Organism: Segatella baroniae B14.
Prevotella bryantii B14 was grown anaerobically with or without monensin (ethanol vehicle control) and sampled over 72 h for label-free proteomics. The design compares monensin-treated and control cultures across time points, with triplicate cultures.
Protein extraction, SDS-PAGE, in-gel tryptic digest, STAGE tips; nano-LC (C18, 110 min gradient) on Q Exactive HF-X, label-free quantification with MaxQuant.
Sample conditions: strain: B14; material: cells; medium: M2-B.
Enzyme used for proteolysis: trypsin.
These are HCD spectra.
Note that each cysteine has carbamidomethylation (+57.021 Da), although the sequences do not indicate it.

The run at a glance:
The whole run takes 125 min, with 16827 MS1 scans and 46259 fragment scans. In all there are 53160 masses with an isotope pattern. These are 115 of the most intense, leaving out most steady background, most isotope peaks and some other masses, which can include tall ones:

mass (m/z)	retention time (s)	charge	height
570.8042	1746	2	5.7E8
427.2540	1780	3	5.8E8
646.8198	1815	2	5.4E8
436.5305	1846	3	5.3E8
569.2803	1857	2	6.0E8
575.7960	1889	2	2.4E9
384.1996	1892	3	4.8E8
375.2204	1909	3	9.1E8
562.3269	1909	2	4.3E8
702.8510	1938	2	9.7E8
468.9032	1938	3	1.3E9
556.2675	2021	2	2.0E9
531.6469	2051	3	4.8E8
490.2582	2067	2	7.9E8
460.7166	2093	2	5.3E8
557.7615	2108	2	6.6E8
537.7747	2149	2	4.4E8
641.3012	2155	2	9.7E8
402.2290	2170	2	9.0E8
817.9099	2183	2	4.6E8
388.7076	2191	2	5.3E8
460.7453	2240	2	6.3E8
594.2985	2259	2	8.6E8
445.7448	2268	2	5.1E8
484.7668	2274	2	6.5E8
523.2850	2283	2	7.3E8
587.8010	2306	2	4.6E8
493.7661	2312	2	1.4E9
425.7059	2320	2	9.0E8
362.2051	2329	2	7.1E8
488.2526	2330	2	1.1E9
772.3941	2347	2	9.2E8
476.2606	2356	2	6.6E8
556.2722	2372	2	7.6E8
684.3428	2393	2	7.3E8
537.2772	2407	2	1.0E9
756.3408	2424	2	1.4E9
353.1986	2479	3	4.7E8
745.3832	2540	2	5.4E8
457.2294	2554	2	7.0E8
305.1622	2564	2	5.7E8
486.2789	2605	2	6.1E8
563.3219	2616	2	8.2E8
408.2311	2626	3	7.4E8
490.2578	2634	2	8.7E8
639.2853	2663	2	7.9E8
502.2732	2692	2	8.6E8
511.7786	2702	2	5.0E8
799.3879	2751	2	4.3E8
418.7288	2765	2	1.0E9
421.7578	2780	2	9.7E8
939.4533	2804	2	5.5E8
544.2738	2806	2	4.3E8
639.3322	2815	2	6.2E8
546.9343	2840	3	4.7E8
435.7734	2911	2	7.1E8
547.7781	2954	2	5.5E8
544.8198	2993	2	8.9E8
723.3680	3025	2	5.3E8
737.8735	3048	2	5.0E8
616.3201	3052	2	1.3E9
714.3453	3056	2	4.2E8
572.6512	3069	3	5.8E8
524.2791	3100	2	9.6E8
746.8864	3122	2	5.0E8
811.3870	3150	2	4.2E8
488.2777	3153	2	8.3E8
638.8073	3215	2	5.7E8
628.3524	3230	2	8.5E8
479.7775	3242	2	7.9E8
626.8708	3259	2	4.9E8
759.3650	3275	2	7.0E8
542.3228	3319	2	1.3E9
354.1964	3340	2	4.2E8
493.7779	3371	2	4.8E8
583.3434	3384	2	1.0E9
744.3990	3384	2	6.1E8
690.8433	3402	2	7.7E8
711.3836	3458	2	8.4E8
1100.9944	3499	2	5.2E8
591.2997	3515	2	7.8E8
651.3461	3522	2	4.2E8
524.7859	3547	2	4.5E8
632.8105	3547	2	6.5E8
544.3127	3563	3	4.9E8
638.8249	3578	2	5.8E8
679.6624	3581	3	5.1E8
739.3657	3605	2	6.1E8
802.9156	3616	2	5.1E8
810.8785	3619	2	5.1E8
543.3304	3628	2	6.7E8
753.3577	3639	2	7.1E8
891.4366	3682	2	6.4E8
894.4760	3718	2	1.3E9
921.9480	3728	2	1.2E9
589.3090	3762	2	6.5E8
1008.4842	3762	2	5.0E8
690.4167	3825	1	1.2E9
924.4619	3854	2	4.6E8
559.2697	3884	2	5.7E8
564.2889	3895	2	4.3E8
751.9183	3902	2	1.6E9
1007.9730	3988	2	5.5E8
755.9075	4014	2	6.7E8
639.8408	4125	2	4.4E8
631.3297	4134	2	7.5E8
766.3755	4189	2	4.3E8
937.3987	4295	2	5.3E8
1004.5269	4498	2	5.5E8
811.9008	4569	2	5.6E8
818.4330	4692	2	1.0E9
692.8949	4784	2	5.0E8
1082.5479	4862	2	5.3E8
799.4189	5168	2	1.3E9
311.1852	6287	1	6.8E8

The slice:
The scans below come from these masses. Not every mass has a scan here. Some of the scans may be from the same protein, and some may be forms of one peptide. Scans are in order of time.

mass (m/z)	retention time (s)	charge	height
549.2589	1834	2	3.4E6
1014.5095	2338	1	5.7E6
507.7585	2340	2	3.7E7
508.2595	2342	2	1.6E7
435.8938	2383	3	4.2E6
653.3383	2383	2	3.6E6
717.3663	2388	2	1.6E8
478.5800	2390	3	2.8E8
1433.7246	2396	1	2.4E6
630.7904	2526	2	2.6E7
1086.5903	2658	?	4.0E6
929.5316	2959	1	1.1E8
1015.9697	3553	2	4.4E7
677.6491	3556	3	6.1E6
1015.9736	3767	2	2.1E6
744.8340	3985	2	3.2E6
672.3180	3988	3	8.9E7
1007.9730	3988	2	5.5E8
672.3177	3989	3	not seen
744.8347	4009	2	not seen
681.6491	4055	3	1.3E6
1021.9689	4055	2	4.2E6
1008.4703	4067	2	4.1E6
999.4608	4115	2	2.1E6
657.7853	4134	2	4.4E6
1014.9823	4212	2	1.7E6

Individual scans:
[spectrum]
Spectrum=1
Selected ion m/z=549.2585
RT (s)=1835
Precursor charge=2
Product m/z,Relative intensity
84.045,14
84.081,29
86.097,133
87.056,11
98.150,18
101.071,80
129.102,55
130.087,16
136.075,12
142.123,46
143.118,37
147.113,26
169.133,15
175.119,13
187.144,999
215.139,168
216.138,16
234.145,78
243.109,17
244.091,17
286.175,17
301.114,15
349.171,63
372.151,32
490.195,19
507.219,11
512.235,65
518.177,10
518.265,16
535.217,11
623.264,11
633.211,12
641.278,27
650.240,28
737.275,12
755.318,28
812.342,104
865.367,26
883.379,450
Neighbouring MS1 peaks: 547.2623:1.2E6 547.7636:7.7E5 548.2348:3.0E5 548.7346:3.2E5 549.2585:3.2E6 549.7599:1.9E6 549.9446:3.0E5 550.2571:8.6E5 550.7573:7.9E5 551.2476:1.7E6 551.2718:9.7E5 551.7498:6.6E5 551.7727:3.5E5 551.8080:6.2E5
Call: TIAGNEYDSK (99%)
From: Outer membrane protein (PBR_0330, D8DXY1, Segatella baroniae)
Annotated peaks:
147.113 → y1+
234.145 → y2+
349.171 → y3+
512.235 → y4+
641.278 → y5+
755.318 → y6+
812.342 → y7+
883.379 → y8+
215.139 → b2+
286.175 → b3+
129.102 → y1-H2O+
130.087 → y1-NH3+
623.264 → y5-H2O+
865.367 → y8-H2O+
187.144 → a2+
243.109 → internal-AGN
244.091 → internal-NE
301.114 → internal-GNE
372.151 → internal-AGNE
84.045 → immonium E-H2O
84.081 → immonium K-NH3
86.097 → immonium L/I
87.056 → immonium N
136.075 → immonium Y

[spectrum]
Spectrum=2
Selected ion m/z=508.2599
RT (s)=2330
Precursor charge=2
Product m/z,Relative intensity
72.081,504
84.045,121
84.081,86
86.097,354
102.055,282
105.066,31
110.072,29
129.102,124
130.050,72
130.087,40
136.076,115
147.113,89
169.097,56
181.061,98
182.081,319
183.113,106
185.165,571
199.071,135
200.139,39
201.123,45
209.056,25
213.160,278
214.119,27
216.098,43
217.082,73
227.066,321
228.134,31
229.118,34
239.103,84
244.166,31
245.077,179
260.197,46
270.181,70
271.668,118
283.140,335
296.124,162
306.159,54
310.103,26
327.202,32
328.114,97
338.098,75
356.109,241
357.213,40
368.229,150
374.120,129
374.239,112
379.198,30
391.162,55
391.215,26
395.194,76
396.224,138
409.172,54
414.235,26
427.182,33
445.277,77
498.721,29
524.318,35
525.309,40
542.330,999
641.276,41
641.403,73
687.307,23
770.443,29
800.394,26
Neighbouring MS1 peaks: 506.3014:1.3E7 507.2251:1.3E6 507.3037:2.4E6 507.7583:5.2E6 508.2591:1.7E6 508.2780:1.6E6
Call: EDEVPANLK isolated at M+1 (99%)
From: Outer membrane protein (PBR_0330, D8DXY1, Segatella baroniae)
Annotated peaks:
147.113 → y1+
260.197 → y2+
374.239 → y3+
445.277 → y4+
542.330 → y5+
271.668 → y5++
641.403 → y6+
770.443 → y7+
245.077 → b2+
374.120 → b3+
641.276 → b6+
129.102 → y1-H2O+
130.087 → y1-NH3+
357.213 → y3-NH3+
525.309 → y5-NH3+
227.066 → b2-H2O+
356.109 → b3-H2O+
102.055 → a1+
217.082 → a2+
169.097 → internal-PA
200.139 → internal-NL-CO
201.123 → internal-EV-CO
228.134 → internal-NL
229.118 → internal-EV
283.140 → internal-PAN
396.224 → internal-PANL
72.081 → immonium V
84.045 → immonium E-H2O
84.081 → immonium K-NH3
86.097 → immonium L/I

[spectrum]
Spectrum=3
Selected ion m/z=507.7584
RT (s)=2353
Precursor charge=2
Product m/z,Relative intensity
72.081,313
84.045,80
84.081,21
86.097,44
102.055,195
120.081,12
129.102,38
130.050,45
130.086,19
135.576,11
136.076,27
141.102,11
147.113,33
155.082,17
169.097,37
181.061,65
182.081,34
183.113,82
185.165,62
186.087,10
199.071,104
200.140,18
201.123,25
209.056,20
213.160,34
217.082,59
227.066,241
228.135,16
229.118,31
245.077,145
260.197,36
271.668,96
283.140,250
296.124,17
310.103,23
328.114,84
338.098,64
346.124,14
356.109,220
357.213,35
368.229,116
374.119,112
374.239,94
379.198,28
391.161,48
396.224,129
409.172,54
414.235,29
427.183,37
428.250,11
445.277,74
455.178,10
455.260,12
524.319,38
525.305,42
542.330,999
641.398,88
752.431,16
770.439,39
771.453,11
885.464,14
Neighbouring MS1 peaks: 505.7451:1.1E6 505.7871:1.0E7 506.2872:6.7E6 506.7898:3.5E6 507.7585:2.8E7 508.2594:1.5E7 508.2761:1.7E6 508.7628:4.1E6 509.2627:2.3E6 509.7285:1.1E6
Call: EDEVPANLK (99%)
From: Outer membrane protein (PBR_0330, D8DXY1, Segatella baroniae)
Annotated peaks:
147.113 → y1+
260.197 → y2+
374.239 → y3+
445.277 → y4+
542.330 → y5+
271.668 → y5++
641.398 → y6+
770.439 → y7+
885.464 → y8+
245.077 → b2+
374.119 → b3+
129.102 → y1-H2O+
130.086 → y1-NH3+
357.213 → y3-NH3+
428.250 → y4-NH3+
525.305 → y5-NH3+
752.431 → y7-H2O+
227.066 → b2-H2O+
356.109 → b3-H2O+
455.178 → b4-H2O+
102.055 → a1+
217.082 → a2+
346.124 → a3+
141.102 → internal-PA-CO
169.097 → internal-PA
186.087 → internal-AN
200.140 → internal-NL-CO
201.123 → internal-EV-CO
228.135 → internal-NL
229.118 → internal-EV
283.140 → internal-PAN
396.224 → internal-PANL
72.081 → immonium V
84.045 → immonium E-H2O
84.081 → immonium K-NH3
86.097 → immonium L/I

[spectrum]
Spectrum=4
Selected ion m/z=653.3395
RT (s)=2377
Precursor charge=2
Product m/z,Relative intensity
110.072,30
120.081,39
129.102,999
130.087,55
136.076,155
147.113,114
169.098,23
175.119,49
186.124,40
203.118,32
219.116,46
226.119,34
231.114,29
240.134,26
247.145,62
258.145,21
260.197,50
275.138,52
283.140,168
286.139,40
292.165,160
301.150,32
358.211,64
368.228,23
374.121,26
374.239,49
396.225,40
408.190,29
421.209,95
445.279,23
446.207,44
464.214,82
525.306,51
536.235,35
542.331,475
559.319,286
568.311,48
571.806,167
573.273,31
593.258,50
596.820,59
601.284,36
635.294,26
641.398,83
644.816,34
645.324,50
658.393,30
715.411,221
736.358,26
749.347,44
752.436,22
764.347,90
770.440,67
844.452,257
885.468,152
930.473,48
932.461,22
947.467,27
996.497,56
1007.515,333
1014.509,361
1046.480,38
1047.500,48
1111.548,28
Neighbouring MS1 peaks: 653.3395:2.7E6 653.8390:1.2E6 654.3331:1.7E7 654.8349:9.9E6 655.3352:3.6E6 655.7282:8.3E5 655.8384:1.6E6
Relative to scan 3, this peptide measures about 291.16 Da heavier. Shared peaks include scan 3's y1+, y2+, y3+, y4+, y5+, y6+, y7+ and y8+. Shifted by that mass: scan 3's b2+ to 536.235 (b4+ here).
Call: YKEDEVPANLK (99%)
From: Outer membrane protein (PBR_0330, D8DXY1, Segatella baroniae)
Annotated peaks:
147.113 → y1+
260.197 → y2+
374.239 → y3+
445.279 → y4+
542.331 → y5+
641.398 → y6+
770.440 → y7+
885.468 → y8+
1014.509 → y9+
571.806 → y10++
292.165 → b2+
421.209 → b3+
536.235 → b4+
764.347 → b6+
1046.480 → b9+
129.102 → y1-H2O+
130.087 → y1-NH3+
525.306 → y5-NH3+
752.436 → y7-H2O+
996.497 → y9-H2O+
275.138 → b2-NH3+
283.140 → internal-PAN
374.121 → internal-EDE
396.225 → internal-PANL
136.076 → immonium Y

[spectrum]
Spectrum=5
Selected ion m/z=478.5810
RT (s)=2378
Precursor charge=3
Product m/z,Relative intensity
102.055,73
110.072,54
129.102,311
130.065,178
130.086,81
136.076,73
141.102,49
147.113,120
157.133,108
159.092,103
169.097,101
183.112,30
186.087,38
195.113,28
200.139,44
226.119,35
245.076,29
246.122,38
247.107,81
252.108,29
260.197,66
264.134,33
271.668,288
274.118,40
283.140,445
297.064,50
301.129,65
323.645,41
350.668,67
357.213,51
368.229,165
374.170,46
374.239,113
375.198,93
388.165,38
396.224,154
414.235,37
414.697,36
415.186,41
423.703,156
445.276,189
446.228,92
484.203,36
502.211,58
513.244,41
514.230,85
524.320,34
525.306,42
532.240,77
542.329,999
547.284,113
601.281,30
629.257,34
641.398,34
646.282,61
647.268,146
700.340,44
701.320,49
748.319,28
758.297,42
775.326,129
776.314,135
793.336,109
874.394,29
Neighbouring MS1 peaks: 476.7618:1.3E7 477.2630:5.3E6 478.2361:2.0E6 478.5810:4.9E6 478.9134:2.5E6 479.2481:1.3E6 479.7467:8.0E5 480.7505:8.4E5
Relative to scan 4, this peptide measures about 128.06 Da heavier. The peaks in common include that scan's y1+, y2+, y3+, y4+, y5+ and y6+.
Call: QYKEDEVPANLK (99%)
From: Outer membrane protein (PBR_0330, D8DXY1, Segatella baroniae)
Annotated peaks:
147.113 → y1+
260.197 → y2+
374.239 → y3+
445.276 → y4+
542.329 → y5+
271.668 → y5++
641.398 → y6+
793.336 → b6+
129.102 → y1-H2O+
130.086 → y1-NH3+
357.213 → y3-NH3+
525.306 → y5-NH3+
274.118 → b2-H2O+
532.240 → b4-NH3+
646.282 → b5-H2O+
647.268 → b5-NH3+
323.645 → b5-H2O++
775.326 → b6-H2O+
776.314 → b6-NH3+
388.165 → b6-H2O++
874.394 → b7-H2O+
264.134 → a2+
141.102 → internal-PA-CO
169.097 → internal-PA
186.087 → internal-AN
245.076 → internal-ED
283.140 → internal-PAN
396.224 → internal-PANL
502.211 → internal-KEDE
102.055 → immonium E
136.076 → immonium Y

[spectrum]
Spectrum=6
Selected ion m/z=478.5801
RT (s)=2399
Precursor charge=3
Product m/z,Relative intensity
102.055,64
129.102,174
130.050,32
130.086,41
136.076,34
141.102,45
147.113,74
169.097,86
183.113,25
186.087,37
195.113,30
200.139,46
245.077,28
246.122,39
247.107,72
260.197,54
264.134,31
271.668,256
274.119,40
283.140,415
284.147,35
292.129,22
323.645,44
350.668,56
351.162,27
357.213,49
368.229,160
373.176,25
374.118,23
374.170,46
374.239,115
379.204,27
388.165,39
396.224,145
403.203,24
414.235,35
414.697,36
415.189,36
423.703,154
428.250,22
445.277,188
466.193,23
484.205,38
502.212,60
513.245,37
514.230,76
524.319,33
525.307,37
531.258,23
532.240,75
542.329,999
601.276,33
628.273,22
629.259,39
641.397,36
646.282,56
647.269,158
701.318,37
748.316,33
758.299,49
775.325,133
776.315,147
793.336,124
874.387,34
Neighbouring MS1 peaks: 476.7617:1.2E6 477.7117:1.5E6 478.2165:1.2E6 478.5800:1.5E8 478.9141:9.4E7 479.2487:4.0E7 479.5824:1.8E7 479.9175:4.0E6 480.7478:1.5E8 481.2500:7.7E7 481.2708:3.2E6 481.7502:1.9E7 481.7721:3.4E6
Same precursor as scan 5 and at about the same time. Shared peaks include that scan's b6+, y1+, y2+, y3+, y4+, y5+, y5++ and y6+.
Call: QYKEDEVPANLK (99%)
From: Outer membrane protein (PBR_0330, D8DXY1, Segatella baroniae)
Annotated peaks:
147.113 → y1+
260.197 → y2+
374.239 → y3+
445.277 → y4+
542.329 → y5+
271.668 → y5++
641.397 → y6+
292.129 → b2+
793.336 → b6+
129.102 → y1-H2O+
130.086 → y1-NH3+
357.213 → y3-NH3+
428.250 → y4-NH3+
525.307 → y5-NH3+
274.119 → b2-H2O+
531.258 → b4-H2O+
532.240 → b4-NH3+
646.282 → b5-H2O+
647.269 → b5-NH3+
323.645 → b5-H2O++
775.325 → b6-H2O+
776.315 → b6-NH3+
388.165 → b6-H2O++
874.387 → b7-H2O+
264.134 → a2+
141.102 → internal-PA-CO
169.097 → internal-PA
186.087 → internal-AN
245.077 → internal-ED
283.140 → internal-PAN
374.118 → internal-EDE
396.224 → internal-PANL
502.212 → internal-KEDE
102.055 → immonium E
136.076 → immonium Y

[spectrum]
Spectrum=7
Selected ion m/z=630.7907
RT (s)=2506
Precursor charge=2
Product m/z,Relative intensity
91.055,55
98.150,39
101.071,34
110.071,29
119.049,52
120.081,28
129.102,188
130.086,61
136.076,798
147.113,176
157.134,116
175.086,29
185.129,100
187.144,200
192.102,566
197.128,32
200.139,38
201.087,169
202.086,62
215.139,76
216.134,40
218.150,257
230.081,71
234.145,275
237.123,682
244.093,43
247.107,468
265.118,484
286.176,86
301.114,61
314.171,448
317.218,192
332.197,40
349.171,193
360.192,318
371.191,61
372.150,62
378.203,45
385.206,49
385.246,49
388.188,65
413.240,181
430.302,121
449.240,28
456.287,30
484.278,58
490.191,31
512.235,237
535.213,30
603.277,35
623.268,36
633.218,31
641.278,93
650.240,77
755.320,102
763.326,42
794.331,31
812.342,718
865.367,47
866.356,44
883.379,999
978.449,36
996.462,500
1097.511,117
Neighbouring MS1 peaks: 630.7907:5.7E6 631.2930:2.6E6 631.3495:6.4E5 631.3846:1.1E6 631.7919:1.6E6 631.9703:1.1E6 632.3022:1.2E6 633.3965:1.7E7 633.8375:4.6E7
Relative to scan 1, the neutral mass is about 163.06 Da heavier. Recurring here: that scan's y1+, y2+, y3+, y4+, y5+, y6+, y7+ and y8+. Moved by the same mass: that scan's b2+ to 378.203 (b3+ here), b3+ to 449.240 (b4+ here).
Call: YTIAGNEYDSK (99%)
From: Outer membrane protein (PBR_0330, D8DXY1, Segatella baroniae)
Annotated peaks:
147.113 → y1+
234.145 → y2+
349.171 → y3+
512.235 → y4+
641.278 → y5+
755.320 → y6+
812.342 → y7+
883.379 → y8+
996.462 → y9+
1097.511 → y10+
265.118 → b2+
378.203 → b3+
449.240 → b4+
129.102 → y1-H2O+
130.086 → y1-NH3+
216.134 → y2-H2O+
623.268 → y5-H2O+
794.331 → y7-H2O+
865.367 → y8-H2O+
866.356 → y8-NH3+
978.449 → y9-H2O+
247.107 → b2-H2O+
360.192 → b3-H2O+
603.277 → b6-NH3+
237.123 → a2+
157.134 → internal-IA-CO
185.129 → internal-IA
187.144 → internal-TI-CO
197.128 → internal-TI-H2O
215.139 → internal-TI
244.093 → internal-NE
286.176 → internal-TIA
301.114 → internal-GNE
372.150 → internal-AGNE
136.076 → immonium Y

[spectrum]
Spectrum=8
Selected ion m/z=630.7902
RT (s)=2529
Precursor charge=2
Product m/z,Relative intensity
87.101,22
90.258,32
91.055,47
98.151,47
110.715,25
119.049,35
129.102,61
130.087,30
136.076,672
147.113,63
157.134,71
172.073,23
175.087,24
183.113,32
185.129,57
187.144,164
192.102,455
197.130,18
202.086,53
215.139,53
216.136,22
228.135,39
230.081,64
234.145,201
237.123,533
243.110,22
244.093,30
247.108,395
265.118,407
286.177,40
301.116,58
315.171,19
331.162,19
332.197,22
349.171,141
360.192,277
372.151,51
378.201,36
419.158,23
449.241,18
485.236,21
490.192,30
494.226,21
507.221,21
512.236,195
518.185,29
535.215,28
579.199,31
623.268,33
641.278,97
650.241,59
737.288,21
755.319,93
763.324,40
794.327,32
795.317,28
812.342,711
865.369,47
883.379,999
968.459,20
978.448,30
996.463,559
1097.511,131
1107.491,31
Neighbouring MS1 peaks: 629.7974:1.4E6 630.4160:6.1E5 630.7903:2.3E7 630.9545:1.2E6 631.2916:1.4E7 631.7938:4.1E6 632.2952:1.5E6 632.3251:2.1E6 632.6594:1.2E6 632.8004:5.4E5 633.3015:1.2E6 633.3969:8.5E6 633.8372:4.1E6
The same precursor as scan 7 and at about the same time. The peaks in common include scan 7's y3+, y4+, y5+, y6+, y7+, y8+, y9+ and y10+.
Call: YTIAGNEYDSK (99%)
From: Outer membrane protein (PBR_0330, D8DXY1, Segatella baroniae)
Annotated peaks:
147.113 → y1+
234.145 → y2+
349.171 → y3+
512.236 → y4+
641.278 → y5+
755.319 → y6+
812.342 → y7+
883.379 → y8+
996.463 → y9+
1097.511 → y10+
265.118 → b2+
378.201 → b3+
449.241 → b4+
129.102 → y1-H2O+
130.087 → y1-NH3+
216.136 → y2-H2O+
331.162 → y3-H2O+
494.226 → y4-H2O+
623.268 → y5-H2O+
794.327 → y7-H2O+
795.317 → y7-NH3+
865.369 → y8-H2O+
978.448 → y9-H2O+
247.108 → b2-H2O+
360.192 → b3-H2O+
237.123 → a2+
157.134 → internal-IA-CO
172.073 → internal-GN
185.129 → internal-IA
187.144 → internal-TI-CO
197.130 → internal-TI-H2O
215.139 → internal-TI
243.110 → internal-AGN
244.093 → internal-NE
286.177 → internal-TIA
301.116 → internal-GNE
372.151 → internal-AGNE
136.076 → immonium Y

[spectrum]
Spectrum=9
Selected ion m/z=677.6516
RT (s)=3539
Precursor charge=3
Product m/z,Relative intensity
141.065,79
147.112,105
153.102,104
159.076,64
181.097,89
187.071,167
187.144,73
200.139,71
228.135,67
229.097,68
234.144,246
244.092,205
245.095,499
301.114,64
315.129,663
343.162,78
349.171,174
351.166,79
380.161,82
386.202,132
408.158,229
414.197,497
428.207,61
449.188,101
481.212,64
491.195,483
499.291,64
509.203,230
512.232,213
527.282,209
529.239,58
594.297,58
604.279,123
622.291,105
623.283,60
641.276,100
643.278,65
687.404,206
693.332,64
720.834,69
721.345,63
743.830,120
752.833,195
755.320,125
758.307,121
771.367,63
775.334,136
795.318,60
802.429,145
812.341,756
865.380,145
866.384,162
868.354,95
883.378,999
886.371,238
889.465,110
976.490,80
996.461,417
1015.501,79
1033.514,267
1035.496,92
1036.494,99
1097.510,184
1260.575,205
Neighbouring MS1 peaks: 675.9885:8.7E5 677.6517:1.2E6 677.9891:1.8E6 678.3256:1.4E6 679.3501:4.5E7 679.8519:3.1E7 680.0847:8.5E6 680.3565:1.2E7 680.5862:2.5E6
Compared with scan 7, this peptide measures about 770.37 Da heavier. Recurring here: that scan's y3+, y4+, y5+, y6+, y7+, y8+, y9+ and y10+.
Call: ADQVIPM[Oxidation]YTIAGNEYDSK (99%)
From: Outer membrane protein (PBR_0330, D8DXY1, Segatella baroniae)
Annotated peaks:
147.112 → y1+
234.144 → y2+
349.171 → y3+
512.232 → y4+
641.276 → y5+
755.320 → y6+
812.341 → y7+
883.378 → y8+
996.461 → y9+
1097.510 → y10+
1260.575 → y11+
752.833 → y13++
187.071 → b2+
315.129 → b3+
414.197 → b4+
527.282 → b5+
771.367 → b7+
795.318 → y7-NH3+
720.834 → y13-CH4SO++
743.830 → y13-H2O++
159.076 → a2+
386.202 → a4+
200.139 → internal-QV-CO
228.135 → internal-QV
244.092 → internal-DQ
245.095 → internal-PM[Oxidation]
301.114 → internal-GNE
343.162 → internal-DQV
408.158 → internal-PM[Oxidation]Y
509.203 → internal-PM[Oxidation]YT
622.291 → internal-PM[Oxidation]YTI

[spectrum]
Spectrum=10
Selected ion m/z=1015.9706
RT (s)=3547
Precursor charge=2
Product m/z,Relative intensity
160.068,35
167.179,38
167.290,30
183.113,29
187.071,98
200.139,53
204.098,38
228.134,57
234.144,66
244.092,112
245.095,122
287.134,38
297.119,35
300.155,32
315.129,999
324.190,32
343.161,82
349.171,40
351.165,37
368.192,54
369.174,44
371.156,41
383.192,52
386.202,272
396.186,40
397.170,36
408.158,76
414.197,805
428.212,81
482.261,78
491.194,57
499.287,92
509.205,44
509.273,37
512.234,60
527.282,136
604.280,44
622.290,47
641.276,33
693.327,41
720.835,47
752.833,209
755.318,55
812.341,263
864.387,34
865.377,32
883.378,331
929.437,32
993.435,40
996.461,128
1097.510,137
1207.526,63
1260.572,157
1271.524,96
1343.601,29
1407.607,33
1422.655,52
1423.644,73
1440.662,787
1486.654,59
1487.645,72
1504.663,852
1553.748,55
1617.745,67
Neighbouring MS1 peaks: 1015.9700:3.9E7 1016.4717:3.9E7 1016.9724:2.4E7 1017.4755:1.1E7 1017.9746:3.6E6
Same neutral mass as scan 9, at another charge and at about the same time. Recurring here: scan 9's y5+, y6+, y7+, y8+, y9+, y10+, y11+ and y13++.
Call: ADQVIPM[Oxidation]YTIAGNEYDSK (99%)
From: Outer membrane protein (PBR_0330, D8DXY1, Segatella baroniae)
Annotated peaks:
234.144 → y2+
349.171 → y3+
512.234 → y4+
641.276 → y5+
755.318 → y6+
812.341 → y7+
883.378 → y8+
996.461 → y9+
1097.510 → y10+
1260.572 → y11+
1407.607 → y12+
1504.663 → y13+
752.833 → y13++
1617.745 → y14+
187.071 → b2+
315.129 → b3+
414.197 → b4+
527.282 → b5+
1343.601 → y12-CH4SO+
1440.662 → y13-CH4SO+
1486.654 → y13-H2O+
1487.645 → y13-NH3+
720.835 → y13-CH4SO++
1553.748 → y14-CH4SO+
297.119 → b3-H2O+
396.186 → b4-H2O+
397.170 → b4-NH3+
509.273 → b5-H2O+
287.134 → a3+
386.202 → a4+
499.287 → a5+
200.139 → internal-QV-CO
228.134 → internal-QV
244.092 → internal-DQ
245.095 → internal-PM[Oxidation]
343.161 → internal-DQV
408.158 → internal-PM[Oxidation]Y
509.205 → internal-PM[Oxidation]YT
622.290 → internal-PM[Oxidation]YTI
693.327 → internal-PM[Oxidation]YTIA

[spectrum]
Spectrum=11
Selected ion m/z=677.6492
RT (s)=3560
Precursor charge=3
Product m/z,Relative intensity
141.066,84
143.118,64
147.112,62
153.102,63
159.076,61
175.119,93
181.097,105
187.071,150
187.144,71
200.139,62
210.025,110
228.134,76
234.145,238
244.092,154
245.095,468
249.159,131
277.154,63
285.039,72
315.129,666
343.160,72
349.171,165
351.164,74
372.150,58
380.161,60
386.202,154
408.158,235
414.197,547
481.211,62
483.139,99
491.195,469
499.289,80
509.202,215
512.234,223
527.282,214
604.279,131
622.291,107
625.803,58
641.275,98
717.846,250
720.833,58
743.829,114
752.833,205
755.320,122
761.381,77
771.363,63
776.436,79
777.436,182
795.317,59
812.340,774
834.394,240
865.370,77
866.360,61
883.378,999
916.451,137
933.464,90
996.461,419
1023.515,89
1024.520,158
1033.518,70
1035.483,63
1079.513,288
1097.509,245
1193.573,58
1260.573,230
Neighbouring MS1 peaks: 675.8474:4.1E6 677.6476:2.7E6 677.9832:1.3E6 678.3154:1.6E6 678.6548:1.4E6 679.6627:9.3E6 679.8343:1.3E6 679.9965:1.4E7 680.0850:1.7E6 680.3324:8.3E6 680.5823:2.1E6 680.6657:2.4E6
Same neutral mass as scan 10, at another charge and at about the same time. The peaks in common include scan 10's y5+, y6+, y7+, y8+, y9+, y10+, y11+ and y13++.
Call: ADQVIPM[Oxidation]YTIAGNEYDSK (99%)
From: Outer membrane protein (PBR_0330, D8DXY1, Segatella baroniae)
Annotated peaks:
147.112 → y1+
234.145 → y2+
349.171 → y3+
512.234 → y4+
641.275 → y5+
755.320 → y6+
812.340 → y7+
883.378 → y8+
996.461 → y9+
1097.509 → y10+
1260.573 → y11+
752.833 → y13++
187.071 → b2+
315.129 → b3+
414.197 → b4+
527.282 → b5+
771.363 → b7+
1035.483 → b9+
795.317 → y7-NH3+
865.370 → y8-H2O+
720.833 → y13-CH4SO++
743.829 → y13-H2O++
159.076 → a2+
386.202 → a4+
499.289 → a5+
200.139 → internal-QV-CO
228.134 → internal-QV
244.092 → internal-DQ
245.095 → internal-PM[Oxidation]
343.160 → internal-DQV
372.150 → internal-AGNE
408.158 → internal-PM[Oxidation]Y
509.202 → internal-PM[Oxidation]YT
622.291 → internal-PM[Oxidation]YTI

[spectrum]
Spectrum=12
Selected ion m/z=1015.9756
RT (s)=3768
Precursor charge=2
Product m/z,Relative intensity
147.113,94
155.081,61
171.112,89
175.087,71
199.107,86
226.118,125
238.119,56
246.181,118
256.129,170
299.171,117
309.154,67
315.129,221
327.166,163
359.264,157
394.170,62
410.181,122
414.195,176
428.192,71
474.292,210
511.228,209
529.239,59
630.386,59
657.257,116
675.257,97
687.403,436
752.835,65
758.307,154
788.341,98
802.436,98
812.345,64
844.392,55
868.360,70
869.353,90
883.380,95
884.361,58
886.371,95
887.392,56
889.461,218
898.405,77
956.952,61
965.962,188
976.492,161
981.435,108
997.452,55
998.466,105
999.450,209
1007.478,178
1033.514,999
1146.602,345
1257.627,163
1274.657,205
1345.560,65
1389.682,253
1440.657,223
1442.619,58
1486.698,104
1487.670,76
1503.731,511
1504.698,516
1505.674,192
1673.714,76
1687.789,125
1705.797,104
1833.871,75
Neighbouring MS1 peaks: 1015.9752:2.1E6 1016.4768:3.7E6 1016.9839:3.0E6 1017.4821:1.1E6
Same neutral mass as scan 9, at another charge, but 4 min later. The peaks in common include that scan's b3+, b4+, y1+, y7+, y8+ and y13++.
Call: ADQVIPM[Oxidation]YTIAGNEYDSK (90%)
From: Outer membrane protein (PBR_0330, D8DXY1, Segatella baroniae)
Annotated peaks:
147.113 → y1+
812.345 → y7+
883.380 → y8+
752.835 → y13++
315.129 → b3+
414.195 → b4+
1440.657 → y13-CH4SO+

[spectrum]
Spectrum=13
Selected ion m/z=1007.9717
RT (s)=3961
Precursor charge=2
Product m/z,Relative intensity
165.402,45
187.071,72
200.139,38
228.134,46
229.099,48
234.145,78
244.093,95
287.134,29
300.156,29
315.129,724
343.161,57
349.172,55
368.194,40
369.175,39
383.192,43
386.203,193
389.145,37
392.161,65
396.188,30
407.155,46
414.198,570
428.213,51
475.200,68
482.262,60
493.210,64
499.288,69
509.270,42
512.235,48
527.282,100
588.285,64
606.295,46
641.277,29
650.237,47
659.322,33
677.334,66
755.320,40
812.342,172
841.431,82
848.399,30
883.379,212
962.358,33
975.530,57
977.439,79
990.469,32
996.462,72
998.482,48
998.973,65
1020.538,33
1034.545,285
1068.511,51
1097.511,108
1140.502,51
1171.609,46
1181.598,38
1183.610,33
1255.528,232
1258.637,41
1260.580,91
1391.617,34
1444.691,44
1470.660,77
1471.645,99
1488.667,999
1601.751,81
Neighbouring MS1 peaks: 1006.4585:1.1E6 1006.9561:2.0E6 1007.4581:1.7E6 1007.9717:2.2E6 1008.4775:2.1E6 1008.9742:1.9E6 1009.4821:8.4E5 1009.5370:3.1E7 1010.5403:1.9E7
Relative to scan 11, the neutral mass is about 16.00 Da lighter. The peaks in common include scan 11's y4+, y5+, y6+, y7+, y8+, y9+, y10+ and y11+.
Call: ADQVIPMYTIAGNEYDSK (99%)
From: Outer membrane protein (PBR_0330, D8DXY1, Segatella baroniae)
Annotated peaks:
234.145 → y2+
349.172 → y3+
512.235 → y4+
641.277 → y5+
755.320 → y6+
812.342 → y7+
883.379 → y8+
996.462 → y9+
1097.511 → y10+
1260.580 → y11+
1391.617 → y12+
1488.667 → y13+
1601.751 → y14+
187.071 → b2+
315.129 → b3+
414.198 → b4+
527.282 → b5+
1470.660 → y13-H2O+
1471.645 → y13-NH3+
396.188 → b4-H2O+
509.270 → b5-H2O+
287.134 → a3+
386.203 → a4+
499.288 → a5+
998.973 → precursor-H2O++
200.139 → internal-QV-CO
228.134 → internal-QV
229.099 → internal-PM
244.093 → internal-DQ
343.161 → internal-DQV
389.145 → internal-NEY-H2O
392.161 → internal-PMY
407.155 → internal-NEY
493.210 → internal-PMYT
606.295 → internal-PMYTI
677.334 → internal-PMYTIA

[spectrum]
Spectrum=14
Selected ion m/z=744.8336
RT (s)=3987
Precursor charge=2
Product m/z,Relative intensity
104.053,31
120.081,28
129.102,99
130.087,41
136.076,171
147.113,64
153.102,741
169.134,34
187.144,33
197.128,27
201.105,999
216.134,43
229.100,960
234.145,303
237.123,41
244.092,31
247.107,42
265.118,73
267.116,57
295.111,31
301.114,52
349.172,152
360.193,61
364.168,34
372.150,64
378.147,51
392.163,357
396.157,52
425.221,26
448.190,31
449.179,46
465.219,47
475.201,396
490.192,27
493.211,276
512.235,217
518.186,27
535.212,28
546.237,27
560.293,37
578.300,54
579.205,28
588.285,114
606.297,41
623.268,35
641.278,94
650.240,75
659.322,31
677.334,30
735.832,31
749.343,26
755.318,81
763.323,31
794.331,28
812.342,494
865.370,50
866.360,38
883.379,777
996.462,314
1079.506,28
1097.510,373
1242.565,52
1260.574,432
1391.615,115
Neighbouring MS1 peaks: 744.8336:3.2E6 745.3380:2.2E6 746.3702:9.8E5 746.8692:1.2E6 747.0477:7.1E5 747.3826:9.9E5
Compared with scan 7, the neutral mass is about 228.09 Da heavier. Recurring here: scan 7's y3+, y4+, y5+, y6+, y7+, y8+, y9+ and y10+. Shifted by that mass: that scan's b2+ to 493.211 (b4+ here), b3+ to 606.297 (b5+ here), b4+ to 677.334 (b6+ here).
Call: PMYTIAGNEYDSK (99%)
From: Outer membrane protein (PBR_0330, D8DXY1, Segatella baroniae)
Annotated peaks:
147.113 → y1+
234.145 → y2+
349.172 → y3+
512.235 → y4+
641.278 → y5+
755.318 → y6+
812.342 → y7+
883.379 → y8+
996.462 → y9+
1097.510 → y10+
1260.574 → y11+
1391.615 → y12+
229.100 → b2+
392.163 → b3+
493.211 → b4+
606.297 → b5+
677.334 → b6+
129.102 → y1-H2O+
130.087 → y1-NH3+
216.134 → y2-H2O+
623.268 → y5-H2O+
794.331 → y7-H2O+
865.370 → y8-H2O+
866.360 → y8-NH3+
1079.506 → y10-H2O+
1242.565 → y11-H2O+
475.201 → b4-H2O+
588.285 → b5-H2O+
659.322 → b6-H2O+
201.105 → a2+
364.168 → a3+
465.219 → a4+
578.300 → a5+
735.832 → precursor-H2O++
237.123 → internal-YT-CO
244.092 → internal-NE
247.107 → internal-YT-H2O
265.118 → internal-YT
267.116 → internal-MY-CO
295.111 → internal-MY
301.114 → internal-GNE
372.150 → internal-AGNE
378.147 → internal-MYT-H2O
396.157 → internal-MYT
104.053 → immonium M
136.076 → immonium Y

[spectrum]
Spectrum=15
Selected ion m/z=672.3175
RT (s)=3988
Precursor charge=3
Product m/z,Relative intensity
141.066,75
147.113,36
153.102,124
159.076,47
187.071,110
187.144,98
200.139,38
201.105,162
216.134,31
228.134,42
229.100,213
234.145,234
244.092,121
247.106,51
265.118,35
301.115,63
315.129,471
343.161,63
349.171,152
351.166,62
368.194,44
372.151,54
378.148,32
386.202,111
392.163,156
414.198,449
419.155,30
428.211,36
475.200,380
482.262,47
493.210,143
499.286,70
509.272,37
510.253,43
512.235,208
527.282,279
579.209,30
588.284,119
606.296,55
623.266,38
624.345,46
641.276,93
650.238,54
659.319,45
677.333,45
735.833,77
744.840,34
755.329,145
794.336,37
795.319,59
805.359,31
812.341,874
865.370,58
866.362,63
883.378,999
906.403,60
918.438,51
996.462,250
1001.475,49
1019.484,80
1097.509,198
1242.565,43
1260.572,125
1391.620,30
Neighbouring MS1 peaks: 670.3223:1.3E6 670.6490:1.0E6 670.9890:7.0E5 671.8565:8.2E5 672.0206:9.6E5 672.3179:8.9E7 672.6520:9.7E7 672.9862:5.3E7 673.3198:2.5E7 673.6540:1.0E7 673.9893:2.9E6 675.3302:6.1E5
Same neutral mass as scan 13, at another charge and at about the same time. Shared peaks include scan 13's y4+, y5+, y7+, y8+, y9+, y10+, y11+ and y12+.
Call: ADQVIPMYTIAGNEYDSK (99%)
From: Outer membrane protein (PBR_0330, D8DXY1, Segatella baroniae)
Annotated peaks:
147.113 → y1+
234.145 → y2+
349.171 → y3+
512.235 → y4+
641.276 → y5+
812.341 → y7+
883.378 → y8+
996.462 → y9+
1097.509 → y10+
1260.572 → y11+
1391.620 → y12+
744.840 → y13++
187.071 → b2+
315.129 → b3+
414.198 → b4+
527.282 → b5+
918.438 → b8+
1019.484 → b9+
216.134 → y2-H2O+
623.266 → y5-H2O+
794.336 → y7-H2O+
795.319 → y7-NH3+
865.370 → y8-H2O+
1242.565 → y11-H2O+
735.833 → y13-H2O++
509.272 → b5-H2O+
510.253 → b5-NH3+
1001.475 → b9-H2O+
159.076 → a2+
386.202 → a4+
499.286 → a5+
200.139 → internal-QV-CO
201.105 → internal-PM-CO
228.134 → internal-QV
229.100 → internal-PM
244.092 → internal-DQ
247.106 → internal-YT-H2O
265.118 → internal-YT
301.115 → internal-GNE
343.161 → internal-DQV
372.151 → internal-AGNE
392.163 → internal-PMY
493.210 → internal-PMYT
606.296 → internal-PMYTI
677.333 → internal-PMYTIA

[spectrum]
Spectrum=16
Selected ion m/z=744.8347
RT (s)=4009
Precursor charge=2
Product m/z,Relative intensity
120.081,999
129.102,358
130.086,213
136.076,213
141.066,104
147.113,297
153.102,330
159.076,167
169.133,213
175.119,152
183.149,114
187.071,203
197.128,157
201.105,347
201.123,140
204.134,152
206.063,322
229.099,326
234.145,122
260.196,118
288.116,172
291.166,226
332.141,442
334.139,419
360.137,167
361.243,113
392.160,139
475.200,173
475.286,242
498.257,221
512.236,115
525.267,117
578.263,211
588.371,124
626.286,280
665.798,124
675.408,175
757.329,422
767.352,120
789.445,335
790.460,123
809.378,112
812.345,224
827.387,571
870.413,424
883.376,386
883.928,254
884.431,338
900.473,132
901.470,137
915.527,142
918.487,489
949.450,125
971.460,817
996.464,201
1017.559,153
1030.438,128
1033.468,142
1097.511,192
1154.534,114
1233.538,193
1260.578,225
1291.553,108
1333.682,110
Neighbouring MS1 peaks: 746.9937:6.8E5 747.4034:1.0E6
Same precursor as scan 14 and at about the same time. Shared peaks include that scan's y1+, y2+, y4+, y7+, y8+, y9+, y10+ and y11+.
Call: PMYTIAGNEYDSK (99%)
From: Outer membrane protein (PBR_0330, D8DXY1, Segatella baroniae)
Annotated peaks:
147.113 → y1+
234.145 → y2+
512.236 → y4+
812.345 → y7+
883.376 → y8+
996.464 → y9+
1097.511 → y10+
1260.578 → y11+
229.099 → b2+
392.160 → b3+
129.102 → y1-H2O+
130.086 → y1-NH3+
332.141 → y3-NH3+
475.200 → b4-H2O+
201.105 → a2+
136.076 → immonium Y

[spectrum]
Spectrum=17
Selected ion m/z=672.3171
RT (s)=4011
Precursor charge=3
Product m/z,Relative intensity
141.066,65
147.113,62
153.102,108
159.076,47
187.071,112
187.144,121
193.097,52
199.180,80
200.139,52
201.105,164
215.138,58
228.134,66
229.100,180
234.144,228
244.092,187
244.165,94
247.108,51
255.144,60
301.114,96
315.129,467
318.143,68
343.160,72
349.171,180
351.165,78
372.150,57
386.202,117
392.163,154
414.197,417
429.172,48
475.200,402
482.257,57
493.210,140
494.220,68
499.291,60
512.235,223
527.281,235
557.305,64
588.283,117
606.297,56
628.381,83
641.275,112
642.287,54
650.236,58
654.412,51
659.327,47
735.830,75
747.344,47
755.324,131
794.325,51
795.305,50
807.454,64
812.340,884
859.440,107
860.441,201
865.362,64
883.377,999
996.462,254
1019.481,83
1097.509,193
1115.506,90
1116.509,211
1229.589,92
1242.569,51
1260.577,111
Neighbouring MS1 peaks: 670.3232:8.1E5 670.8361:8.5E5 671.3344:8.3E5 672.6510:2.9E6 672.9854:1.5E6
The same neutral mass as scan 13, in a different charge state. Shared peaks include that scan's y4+, y5+, y6+, y7+, y8+, y9+, y10+ and y11+.
Call: ADQVIPMYTIAGNEYDSK (99%)
From: Outer membrane protein (PBR_0330, D8DXY1, Segatella baroniae)
Annotated peaks:
147.113 → y1+
234.144 → y2+
349.171 → y3+
512.235 → y4+
641.275 → y5+
755.324 → y6+
812.340 → y7+
883.377 → y8+
996.462 → y9+
1097.509 → y10+
1260.577 → y11+
187.071 → b2+
315.129 → b3+
414.197 → b4+
527.281 → b5+
1019.481 → b9+
494.220 → y4-H2O+
794.325 → y7-H2O+
865.362 → y8-H2O+
1242.569 → y11-H2O+
735.830 → y13-H2O++
159.076 → a2+
386.202 → a4+
187.144 → internal-TI-CO
200.139 → internal-QV-CO
201.105 → internal-PM-CO
215.138 → internal-TI
228.134 → internal-QV
229.100 → internal-PM
244.092 → internal-DQ
301.114 → internal-GNE
343.160 → internal-DQV
372.150 → internal-AGNE
392.163 → internal-PMY
493.210 → internal-PMYT
606.297 → internal-PMYTI

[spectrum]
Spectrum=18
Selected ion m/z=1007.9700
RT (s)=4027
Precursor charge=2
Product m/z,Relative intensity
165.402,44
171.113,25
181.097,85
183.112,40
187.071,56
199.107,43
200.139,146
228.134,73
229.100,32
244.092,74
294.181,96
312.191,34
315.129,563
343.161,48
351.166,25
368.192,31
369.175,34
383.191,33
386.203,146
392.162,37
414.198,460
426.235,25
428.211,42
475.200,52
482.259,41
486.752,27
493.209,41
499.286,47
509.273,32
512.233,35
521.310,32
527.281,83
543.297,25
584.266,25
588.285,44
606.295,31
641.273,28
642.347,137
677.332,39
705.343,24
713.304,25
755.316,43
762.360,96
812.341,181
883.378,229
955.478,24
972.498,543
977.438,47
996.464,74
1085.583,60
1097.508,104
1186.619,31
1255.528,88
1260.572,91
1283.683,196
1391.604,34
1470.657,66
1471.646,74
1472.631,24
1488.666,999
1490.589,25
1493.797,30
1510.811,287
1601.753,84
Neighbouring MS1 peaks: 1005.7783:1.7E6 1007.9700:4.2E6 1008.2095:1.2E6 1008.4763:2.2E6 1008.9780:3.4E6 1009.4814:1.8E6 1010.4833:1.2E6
The same precursor as scan 13. The peaks in common include that scan's y7+, y8+, y9+, y10+, y11+, y12+, y13+ and y14+.
Call: ADQVIPMYTIAGNEYDSK (99%)
From: Outer membrane protein (PBR_0330, D8DXY1, Segatella baroniae)
Annotated peaks:
512.233 → y4+
641.273 → y5+
755.316 → y6+
812.341 → y7+
883.378 → y8+
996.464 → y9+
1097.508 → y10+
1260.572 → y11+
1391.604 → y12+
1488.666 → y13+
1601.753 → y14+
187.071 → b2+
315.129 → b3+
414.198 → b4+
527.281 → b5+
1470.657 → y13-H2O+
1471.646 → y13-NH3+
509.273 → b5-H2O+
386.203 → a4+
499.286 → a5+
200.139 → internal-QV-CO
228.134 → internal-QV
229.100 → internal-PM
244.092 → internal-DQ
343.161 → internal-DQV
392.162 → internal-PMY
493.209 → internal-PMYT
606.295 → internal-PMYTI
677.332 → internal-PMYTIA

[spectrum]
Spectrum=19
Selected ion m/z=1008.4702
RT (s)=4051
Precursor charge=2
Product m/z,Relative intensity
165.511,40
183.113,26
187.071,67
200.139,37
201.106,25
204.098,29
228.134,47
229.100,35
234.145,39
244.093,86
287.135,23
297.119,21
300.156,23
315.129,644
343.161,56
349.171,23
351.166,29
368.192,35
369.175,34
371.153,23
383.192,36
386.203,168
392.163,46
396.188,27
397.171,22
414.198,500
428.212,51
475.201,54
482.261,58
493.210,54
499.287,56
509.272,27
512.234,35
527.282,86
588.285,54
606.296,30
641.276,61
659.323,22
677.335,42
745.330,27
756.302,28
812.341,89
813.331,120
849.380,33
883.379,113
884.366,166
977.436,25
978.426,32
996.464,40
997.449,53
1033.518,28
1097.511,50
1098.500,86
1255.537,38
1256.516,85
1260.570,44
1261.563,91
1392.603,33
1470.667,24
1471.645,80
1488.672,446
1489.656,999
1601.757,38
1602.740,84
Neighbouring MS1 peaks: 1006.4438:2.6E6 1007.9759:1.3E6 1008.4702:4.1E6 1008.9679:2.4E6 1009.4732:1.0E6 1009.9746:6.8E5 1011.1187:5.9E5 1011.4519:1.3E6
Against scan 15, the neutral mass is about 1.00 Da heavier. The peaks in common include that scan's b2+, b3+, b4+, b5+, y2+, y3+, y4+ and y5+. Moved by the same mass: scan 15's y7+ to 813.331, y8+ to 884.366, y9+ to 997.449, y10+ to 1098.500, y11+ to 1261.563.
Call: ADQVIPMYTIAGN[Deamidated]EYDSK (99%)
From: Outer membrane protein (PBR_0330, D8DXY1, Segatella baroniae)
Annotated peaks:
234.145 → y2+
349.171 → y3+
512.234 → y4+
641.276 → y5+
756.302 → y6+
813.331 → y7+
884.366 → y8+
997.449 → y9+
1098.500 → y10+
1261.563 → y11+
1392.603 → y12+
1489.656 → y13+
745.330 → y13++
1602.740 → y14+
187.071 → b2+
315.129 → b3+
414.198 → b4+
527.282 → b5+
1471.645 → y13-H2O+
297.119 → b3-H2O+
396.188 → b4-H2O+
397.171 → b4-NH3+
509.272 → b5-H2O+
287.135 → a3+
386.203 → a4+
499.287 → a5+
200.139 → internal-QV-CO
201.106 → internal-PM-CO
228.134 → internal-QV
229.100 → internal-PM
244.093 → internal-DQ
343.161 → internal-DQV
392.163 → internal-PMY
493.210 → internal-PMYT
606.296 → internal-PMYTI
677.335 → internal-PMYTIA

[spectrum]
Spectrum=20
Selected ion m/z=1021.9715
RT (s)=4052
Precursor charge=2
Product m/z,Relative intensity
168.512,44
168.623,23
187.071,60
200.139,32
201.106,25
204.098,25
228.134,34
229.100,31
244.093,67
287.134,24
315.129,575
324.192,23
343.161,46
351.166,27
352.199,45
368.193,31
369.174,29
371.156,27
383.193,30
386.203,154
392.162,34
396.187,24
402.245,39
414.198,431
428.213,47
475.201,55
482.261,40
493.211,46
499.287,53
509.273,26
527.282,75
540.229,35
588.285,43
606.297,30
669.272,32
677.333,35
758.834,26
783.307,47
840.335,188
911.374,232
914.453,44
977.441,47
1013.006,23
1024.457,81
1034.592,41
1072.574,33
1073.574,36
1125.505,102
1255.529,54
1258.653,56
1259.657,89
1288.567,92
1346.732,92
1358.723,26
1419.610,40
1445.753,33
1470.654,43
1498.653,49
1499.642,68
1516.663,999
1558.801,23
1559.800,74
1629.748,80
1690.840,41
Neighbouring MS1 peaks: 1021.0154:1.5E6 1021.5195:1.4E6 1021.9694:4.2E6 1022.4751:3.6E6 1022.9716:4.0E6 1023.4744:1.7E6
Against scan 15, the neutral mass is about 28.00 Da heavier. The peaks in common include scan 15's b2+, b3+, b4+ and b5+. Shifted by that mass: scan 15's y4+ to 540.229, y5+ to 669.272, y7+ to 840.335, y8+ to 911.374, y9+ to 1024.457.
Call: ADQVIPMYTIAGNEYDS[Formyl]K (85%) or none of these (15%)
From: Outer membrane protein (PBR_0330, D8DXY1, Segatella baroniae)
Annotated peaks:
540.229 → y4+
669.272 → y5+
840.335 → y7+
911.374 → y8+
1024.457 → y9+
1125.505 → y10+
1288.567 → y11+
1419.610 → y12+
1516.663 → y13+
758.834 → y13++
1629.748 → y14+
187.071 → b2+
315.129 → b3+
414.198 → b4+
527.282 → b5+
1498.653 → y13-H2O+
1499.642 → y13-NH3+
977.441 → y17-H2O++
396.187 → b4-H2O+
509.273 → b5-H2O+
287.134 → a3+
386.203 → a4+
499.287 → a5+
200.139 → internal-QV-CO
201.106 → internal-PM-CO
228.134 → internal-QV
229.100 → internal-PM
244.093 → internal-DQ
343.161 → internal-DQV
392.162 → internal-PMY
493.211 → internal-PMYT
606.297 → internal-PMYTI
677.333 → internal-PMYTIA

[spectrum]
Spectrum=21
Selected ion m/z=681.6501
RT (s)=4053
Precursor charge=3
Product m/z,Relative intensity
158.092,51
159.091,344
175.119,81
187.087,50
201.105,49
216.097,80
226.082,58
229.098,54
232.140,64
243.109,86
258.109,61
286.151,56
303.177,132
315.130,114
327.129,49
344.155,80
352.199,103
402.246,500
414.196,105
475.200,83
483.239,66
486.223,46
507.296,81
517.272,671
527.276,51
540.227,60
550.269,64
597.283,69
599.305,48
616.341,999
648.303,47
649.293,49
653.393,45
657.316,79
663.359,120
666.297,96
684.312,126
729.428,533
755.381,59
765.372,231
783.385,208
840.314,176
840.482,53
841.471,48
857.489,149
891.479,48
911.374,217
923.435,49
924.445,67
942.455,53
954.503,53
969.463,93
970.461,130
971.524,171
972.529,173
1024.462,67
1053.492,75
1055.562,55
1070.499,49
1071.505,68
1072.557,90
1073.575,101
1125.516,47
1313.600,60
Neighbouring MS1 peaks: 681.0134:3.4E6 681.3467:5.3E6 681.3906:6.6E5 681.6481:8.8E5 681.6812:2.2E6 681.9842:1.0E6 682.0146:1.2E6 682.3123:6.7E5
Call: ADQVIPMYTIAGNEYDS[Formyl]K (25%) or ADQVIPMYTIAGNEYDSK[Formyl] (15%) or none of these (60%)
These differ only in where the modification sits.
From: Outer membrane protein (PBR_0330, D8DXY1, Segatella baroniae), if the peptide is right
Annotated peaks for the leading candidate:
540.227 → y4+
911.374 → y8+
1024.462 → y9+
1125.516 → y10+
315.130 → b3+
414.196 → b4+
527.276 → b5+
755.381 → b7+

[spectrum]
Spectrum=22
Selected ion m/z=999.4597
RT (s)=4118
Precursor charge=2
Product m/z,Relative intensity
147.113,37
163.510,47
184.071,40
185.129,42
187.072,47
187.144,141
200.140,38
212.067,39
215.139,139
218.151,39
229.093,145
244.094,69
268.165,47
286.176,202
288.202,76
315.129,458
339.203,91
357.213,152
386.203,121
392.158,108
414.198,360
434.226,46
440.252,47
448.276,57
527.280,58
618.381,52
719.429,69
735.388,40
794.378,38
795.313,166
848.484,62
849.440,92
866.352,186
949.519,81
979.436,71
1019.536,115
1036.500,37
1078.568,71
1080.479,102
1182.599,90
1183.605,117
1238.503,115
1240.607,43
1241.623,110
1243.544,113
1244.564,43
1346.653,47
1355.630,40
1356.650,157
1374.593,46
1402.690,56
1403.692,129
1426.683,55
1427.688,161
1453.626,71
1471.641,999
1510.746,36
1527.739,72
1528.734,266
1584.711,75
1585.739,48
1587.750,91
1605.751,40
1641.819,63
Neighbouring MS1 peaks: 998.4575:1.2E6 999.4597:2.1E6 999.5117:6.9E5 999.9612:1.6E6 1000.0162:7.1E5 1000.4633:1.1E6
Against scan 18, this peptide measures about 17.02 Da lighter. Shared peaks include scan 18's b2+, b3+, b4+ and b5+. Shifted by that mass: that scan's y7+ to 795.313, y8+ to 866.352, y9+ to 979.436, y10+ to 1080.479, y11+ to 1243.544.
Call: ADQVIPMYTIAGN[Ammonia-loss]EYDSK (70%) or none of these (30%)
From: Outer membrane protein (PBR_0330, D8DXY1, Segatella baroniae), if the peptide is right
Annotated peaks:
147.113 → y1+
795.313 → y7+
866.352 → y8+
979.436 → y9+
1080.479 → y10+
1243.544 → y11+
1374.593 → y12+
1471.641 → y13+
1584.711 → y14+
187.072 → b2+
315.129 → b3+
414.198 → b4+
527.280 → b5+
1453.626 → y13-H2O+
386.203 → a4+
185.129 → internal-IA
187.144 → internal-TI-CO
215.139 → internal-TI
244.094 → internal-DQ
268.165 → internal-TIA-H2O
286.176 → internal-TIA

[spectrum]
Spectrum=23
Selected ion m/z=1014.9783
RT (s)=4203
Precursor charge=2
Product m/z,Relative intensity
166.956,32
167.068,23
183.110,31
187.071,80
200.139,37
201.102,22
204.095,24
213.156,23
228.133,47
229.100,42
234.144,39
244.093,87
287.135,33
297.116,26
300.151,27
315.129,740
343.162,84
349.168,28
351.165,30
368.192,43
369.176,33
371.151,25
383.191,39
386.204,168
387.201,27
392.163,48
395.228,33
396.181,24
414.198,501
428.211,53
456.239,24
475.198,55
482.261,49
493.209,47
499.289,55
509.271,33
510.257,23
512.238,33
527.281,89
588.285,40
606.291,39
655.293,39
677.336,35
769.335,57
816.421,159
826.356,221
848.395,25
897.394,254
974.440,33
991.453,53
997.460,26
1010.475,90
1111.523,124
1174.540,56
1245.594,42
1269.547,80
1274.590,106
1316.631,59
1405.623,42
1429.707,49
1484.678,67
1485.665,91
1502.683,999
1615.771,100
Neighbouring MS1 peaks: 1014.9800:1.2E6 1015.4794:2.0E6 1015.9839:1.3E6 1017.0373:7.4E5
Compared with scan 15, the neutral mass is about 14.01 Da heavier. Recurring here: scan 15's b2+, b3+, b4+, b5+, y2+, y3+ and y4+. Shifted by that mass: that scan's y5+ to 655.293, y7+ to 826.356, y8+ to 897.394, y9+ to 1010.475, y10+ to 1111.523.
Call: ADQVIPMYTIAGNE[Methyl]YDSK (90%)
From: Outer membrane protein (PBR_0330, D8DXY1, Segatella baroniae)
Annotated peaks:
234.144 → y2+
349.168 → y3+
512.238 → y4+
655.293 → y5+
769.335 → y6+
826.356 → y7+
897.394 → y8+
1010.475 → y9+
1111.523 → y10+
1274.590 → y11+
1405.623 → y12+
1502.683 → y13+
1615.771 → y14+
187.071 → b2+
315.129 → b3+
414.198 → b4+
527.281 → b5+
1484.678 → y13-H2O+
1485.665 → y13-NH3+
297.116 → b3-H2O+
509.271 → b5-H2O+
510.257 → b5-NH3+
287.135 → a3+
386.204 → a4+
499.289 → a5+
200.139 → internal-QV-CO
228.133 → internal-QV
229.100 → internal-PM
244.093 → internal-DQ
343.162 → internal-DQV
392.163 → internal-PMY
493.209 → internal-PMYT
606.291 → internal-PMYTI
677.336 → internal-PMYTIA

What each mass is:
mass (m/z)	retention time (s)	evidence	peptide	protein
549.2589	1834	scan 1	TIAGNEYDSK	Outer membrane protein (D8DXY1)
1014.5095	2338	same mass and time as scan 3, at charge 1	EDEVPANLK	Outer membrane protein (D8DXY1)
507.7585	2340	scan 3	EDEVPANLK	Outer membrane protein (D8DXY1)
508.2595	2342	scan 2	EDEVPANLK isolated at M+1	Outer membrane protein (D8DXY1)
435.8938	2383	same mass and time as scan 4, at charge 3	YKEDEVPANLK	Outer membrane protein (D8DXY1)
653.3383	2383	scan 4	YKEDEVPANLK	Outer membrane protein (D8DXY1)
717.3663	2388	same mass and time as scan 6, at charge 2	QYKEDEVPANLK	Outer membrane protein (D8DXY1)
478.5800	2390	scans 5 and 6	QYKEDEVPANLK	Outer membrane protein (D8DXY1)
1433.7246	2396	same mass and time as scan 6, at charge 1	QYKEDEVPANLK	Outer membrane protein (D8DXY1)
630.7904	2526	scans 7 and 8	YTIAGNEYDSK	Outer membrane protein (D8DXY1)
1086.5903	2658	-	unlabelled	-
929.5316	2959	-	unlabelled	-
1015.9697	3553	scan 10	ADQVIPM[Oxidation]YTIAGNEYDSK	Outer membrane protein (D8DXY1)
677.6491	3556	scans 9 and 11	ADQVIPM[Oxidation]YTIAGNEYDSK	Outer membrane protein (D8DXY1)
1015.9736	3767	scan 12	ADQVIPM[Oxidation]YTIAGNEYDSK	Outer membrane protein (D8DXY1)
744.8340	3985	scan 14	PMYTIAGNEYDSK	Outer membrane protein (D8DXY1)
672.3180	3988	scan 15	ADQVIPMYTIAGNEYDSK	Outer membrane protein (D8DXY1)
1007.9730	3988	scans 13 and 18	ADQVIPMYTIAGNEYDSK	Outer membrane protein (D8DXY1)
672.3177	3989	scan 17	ADQVIPMYTIAGNEYDSK	Outer membrane protein (D8DXY1)
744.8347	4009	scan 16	PMYTIAGNEYDSK	Outer membrane protein (D8DXY1)
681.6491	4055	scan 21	ADQVIPMYTIAGNEYDS[Formyl]K (only a guess)	Outer membrane protein (D8DXY1), if the peptide is right
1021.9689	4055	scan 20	ADQVIPMYTIAGNEYDS[Formyl]K	Outer membrane protein (D8DXY1)
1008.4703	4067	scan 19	ADQVIPMYTIAGN[Deamidated]EYDSK	Outer membrane protein (D8DXY1)
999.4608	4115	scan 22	ADQVIPMYTIAGN[Ammonia-loss]EYDSK (uncertain)	Outer membrane protein (D8DXY1), if the peptide is right
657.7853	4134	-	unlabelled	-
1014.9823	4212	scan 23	ADQVIPMYTIAGNE[Methyl]YDSK	Outer membrane protein (D8DXY1)

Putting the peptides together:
- Scans 1, 2, 3, 4, 5, 6, 7, 8, 9, 10, 11, 12, 13, 14, 15, 16, 17, 18, 19, 20 and 23: 7 peptides of Outer membrane protein (PBR_0330, D8DXY1, Segatella baroniae). These scans cover residues 131-142 and 194-211 of its 402 residues. Scans 21 and 22 may belong here too.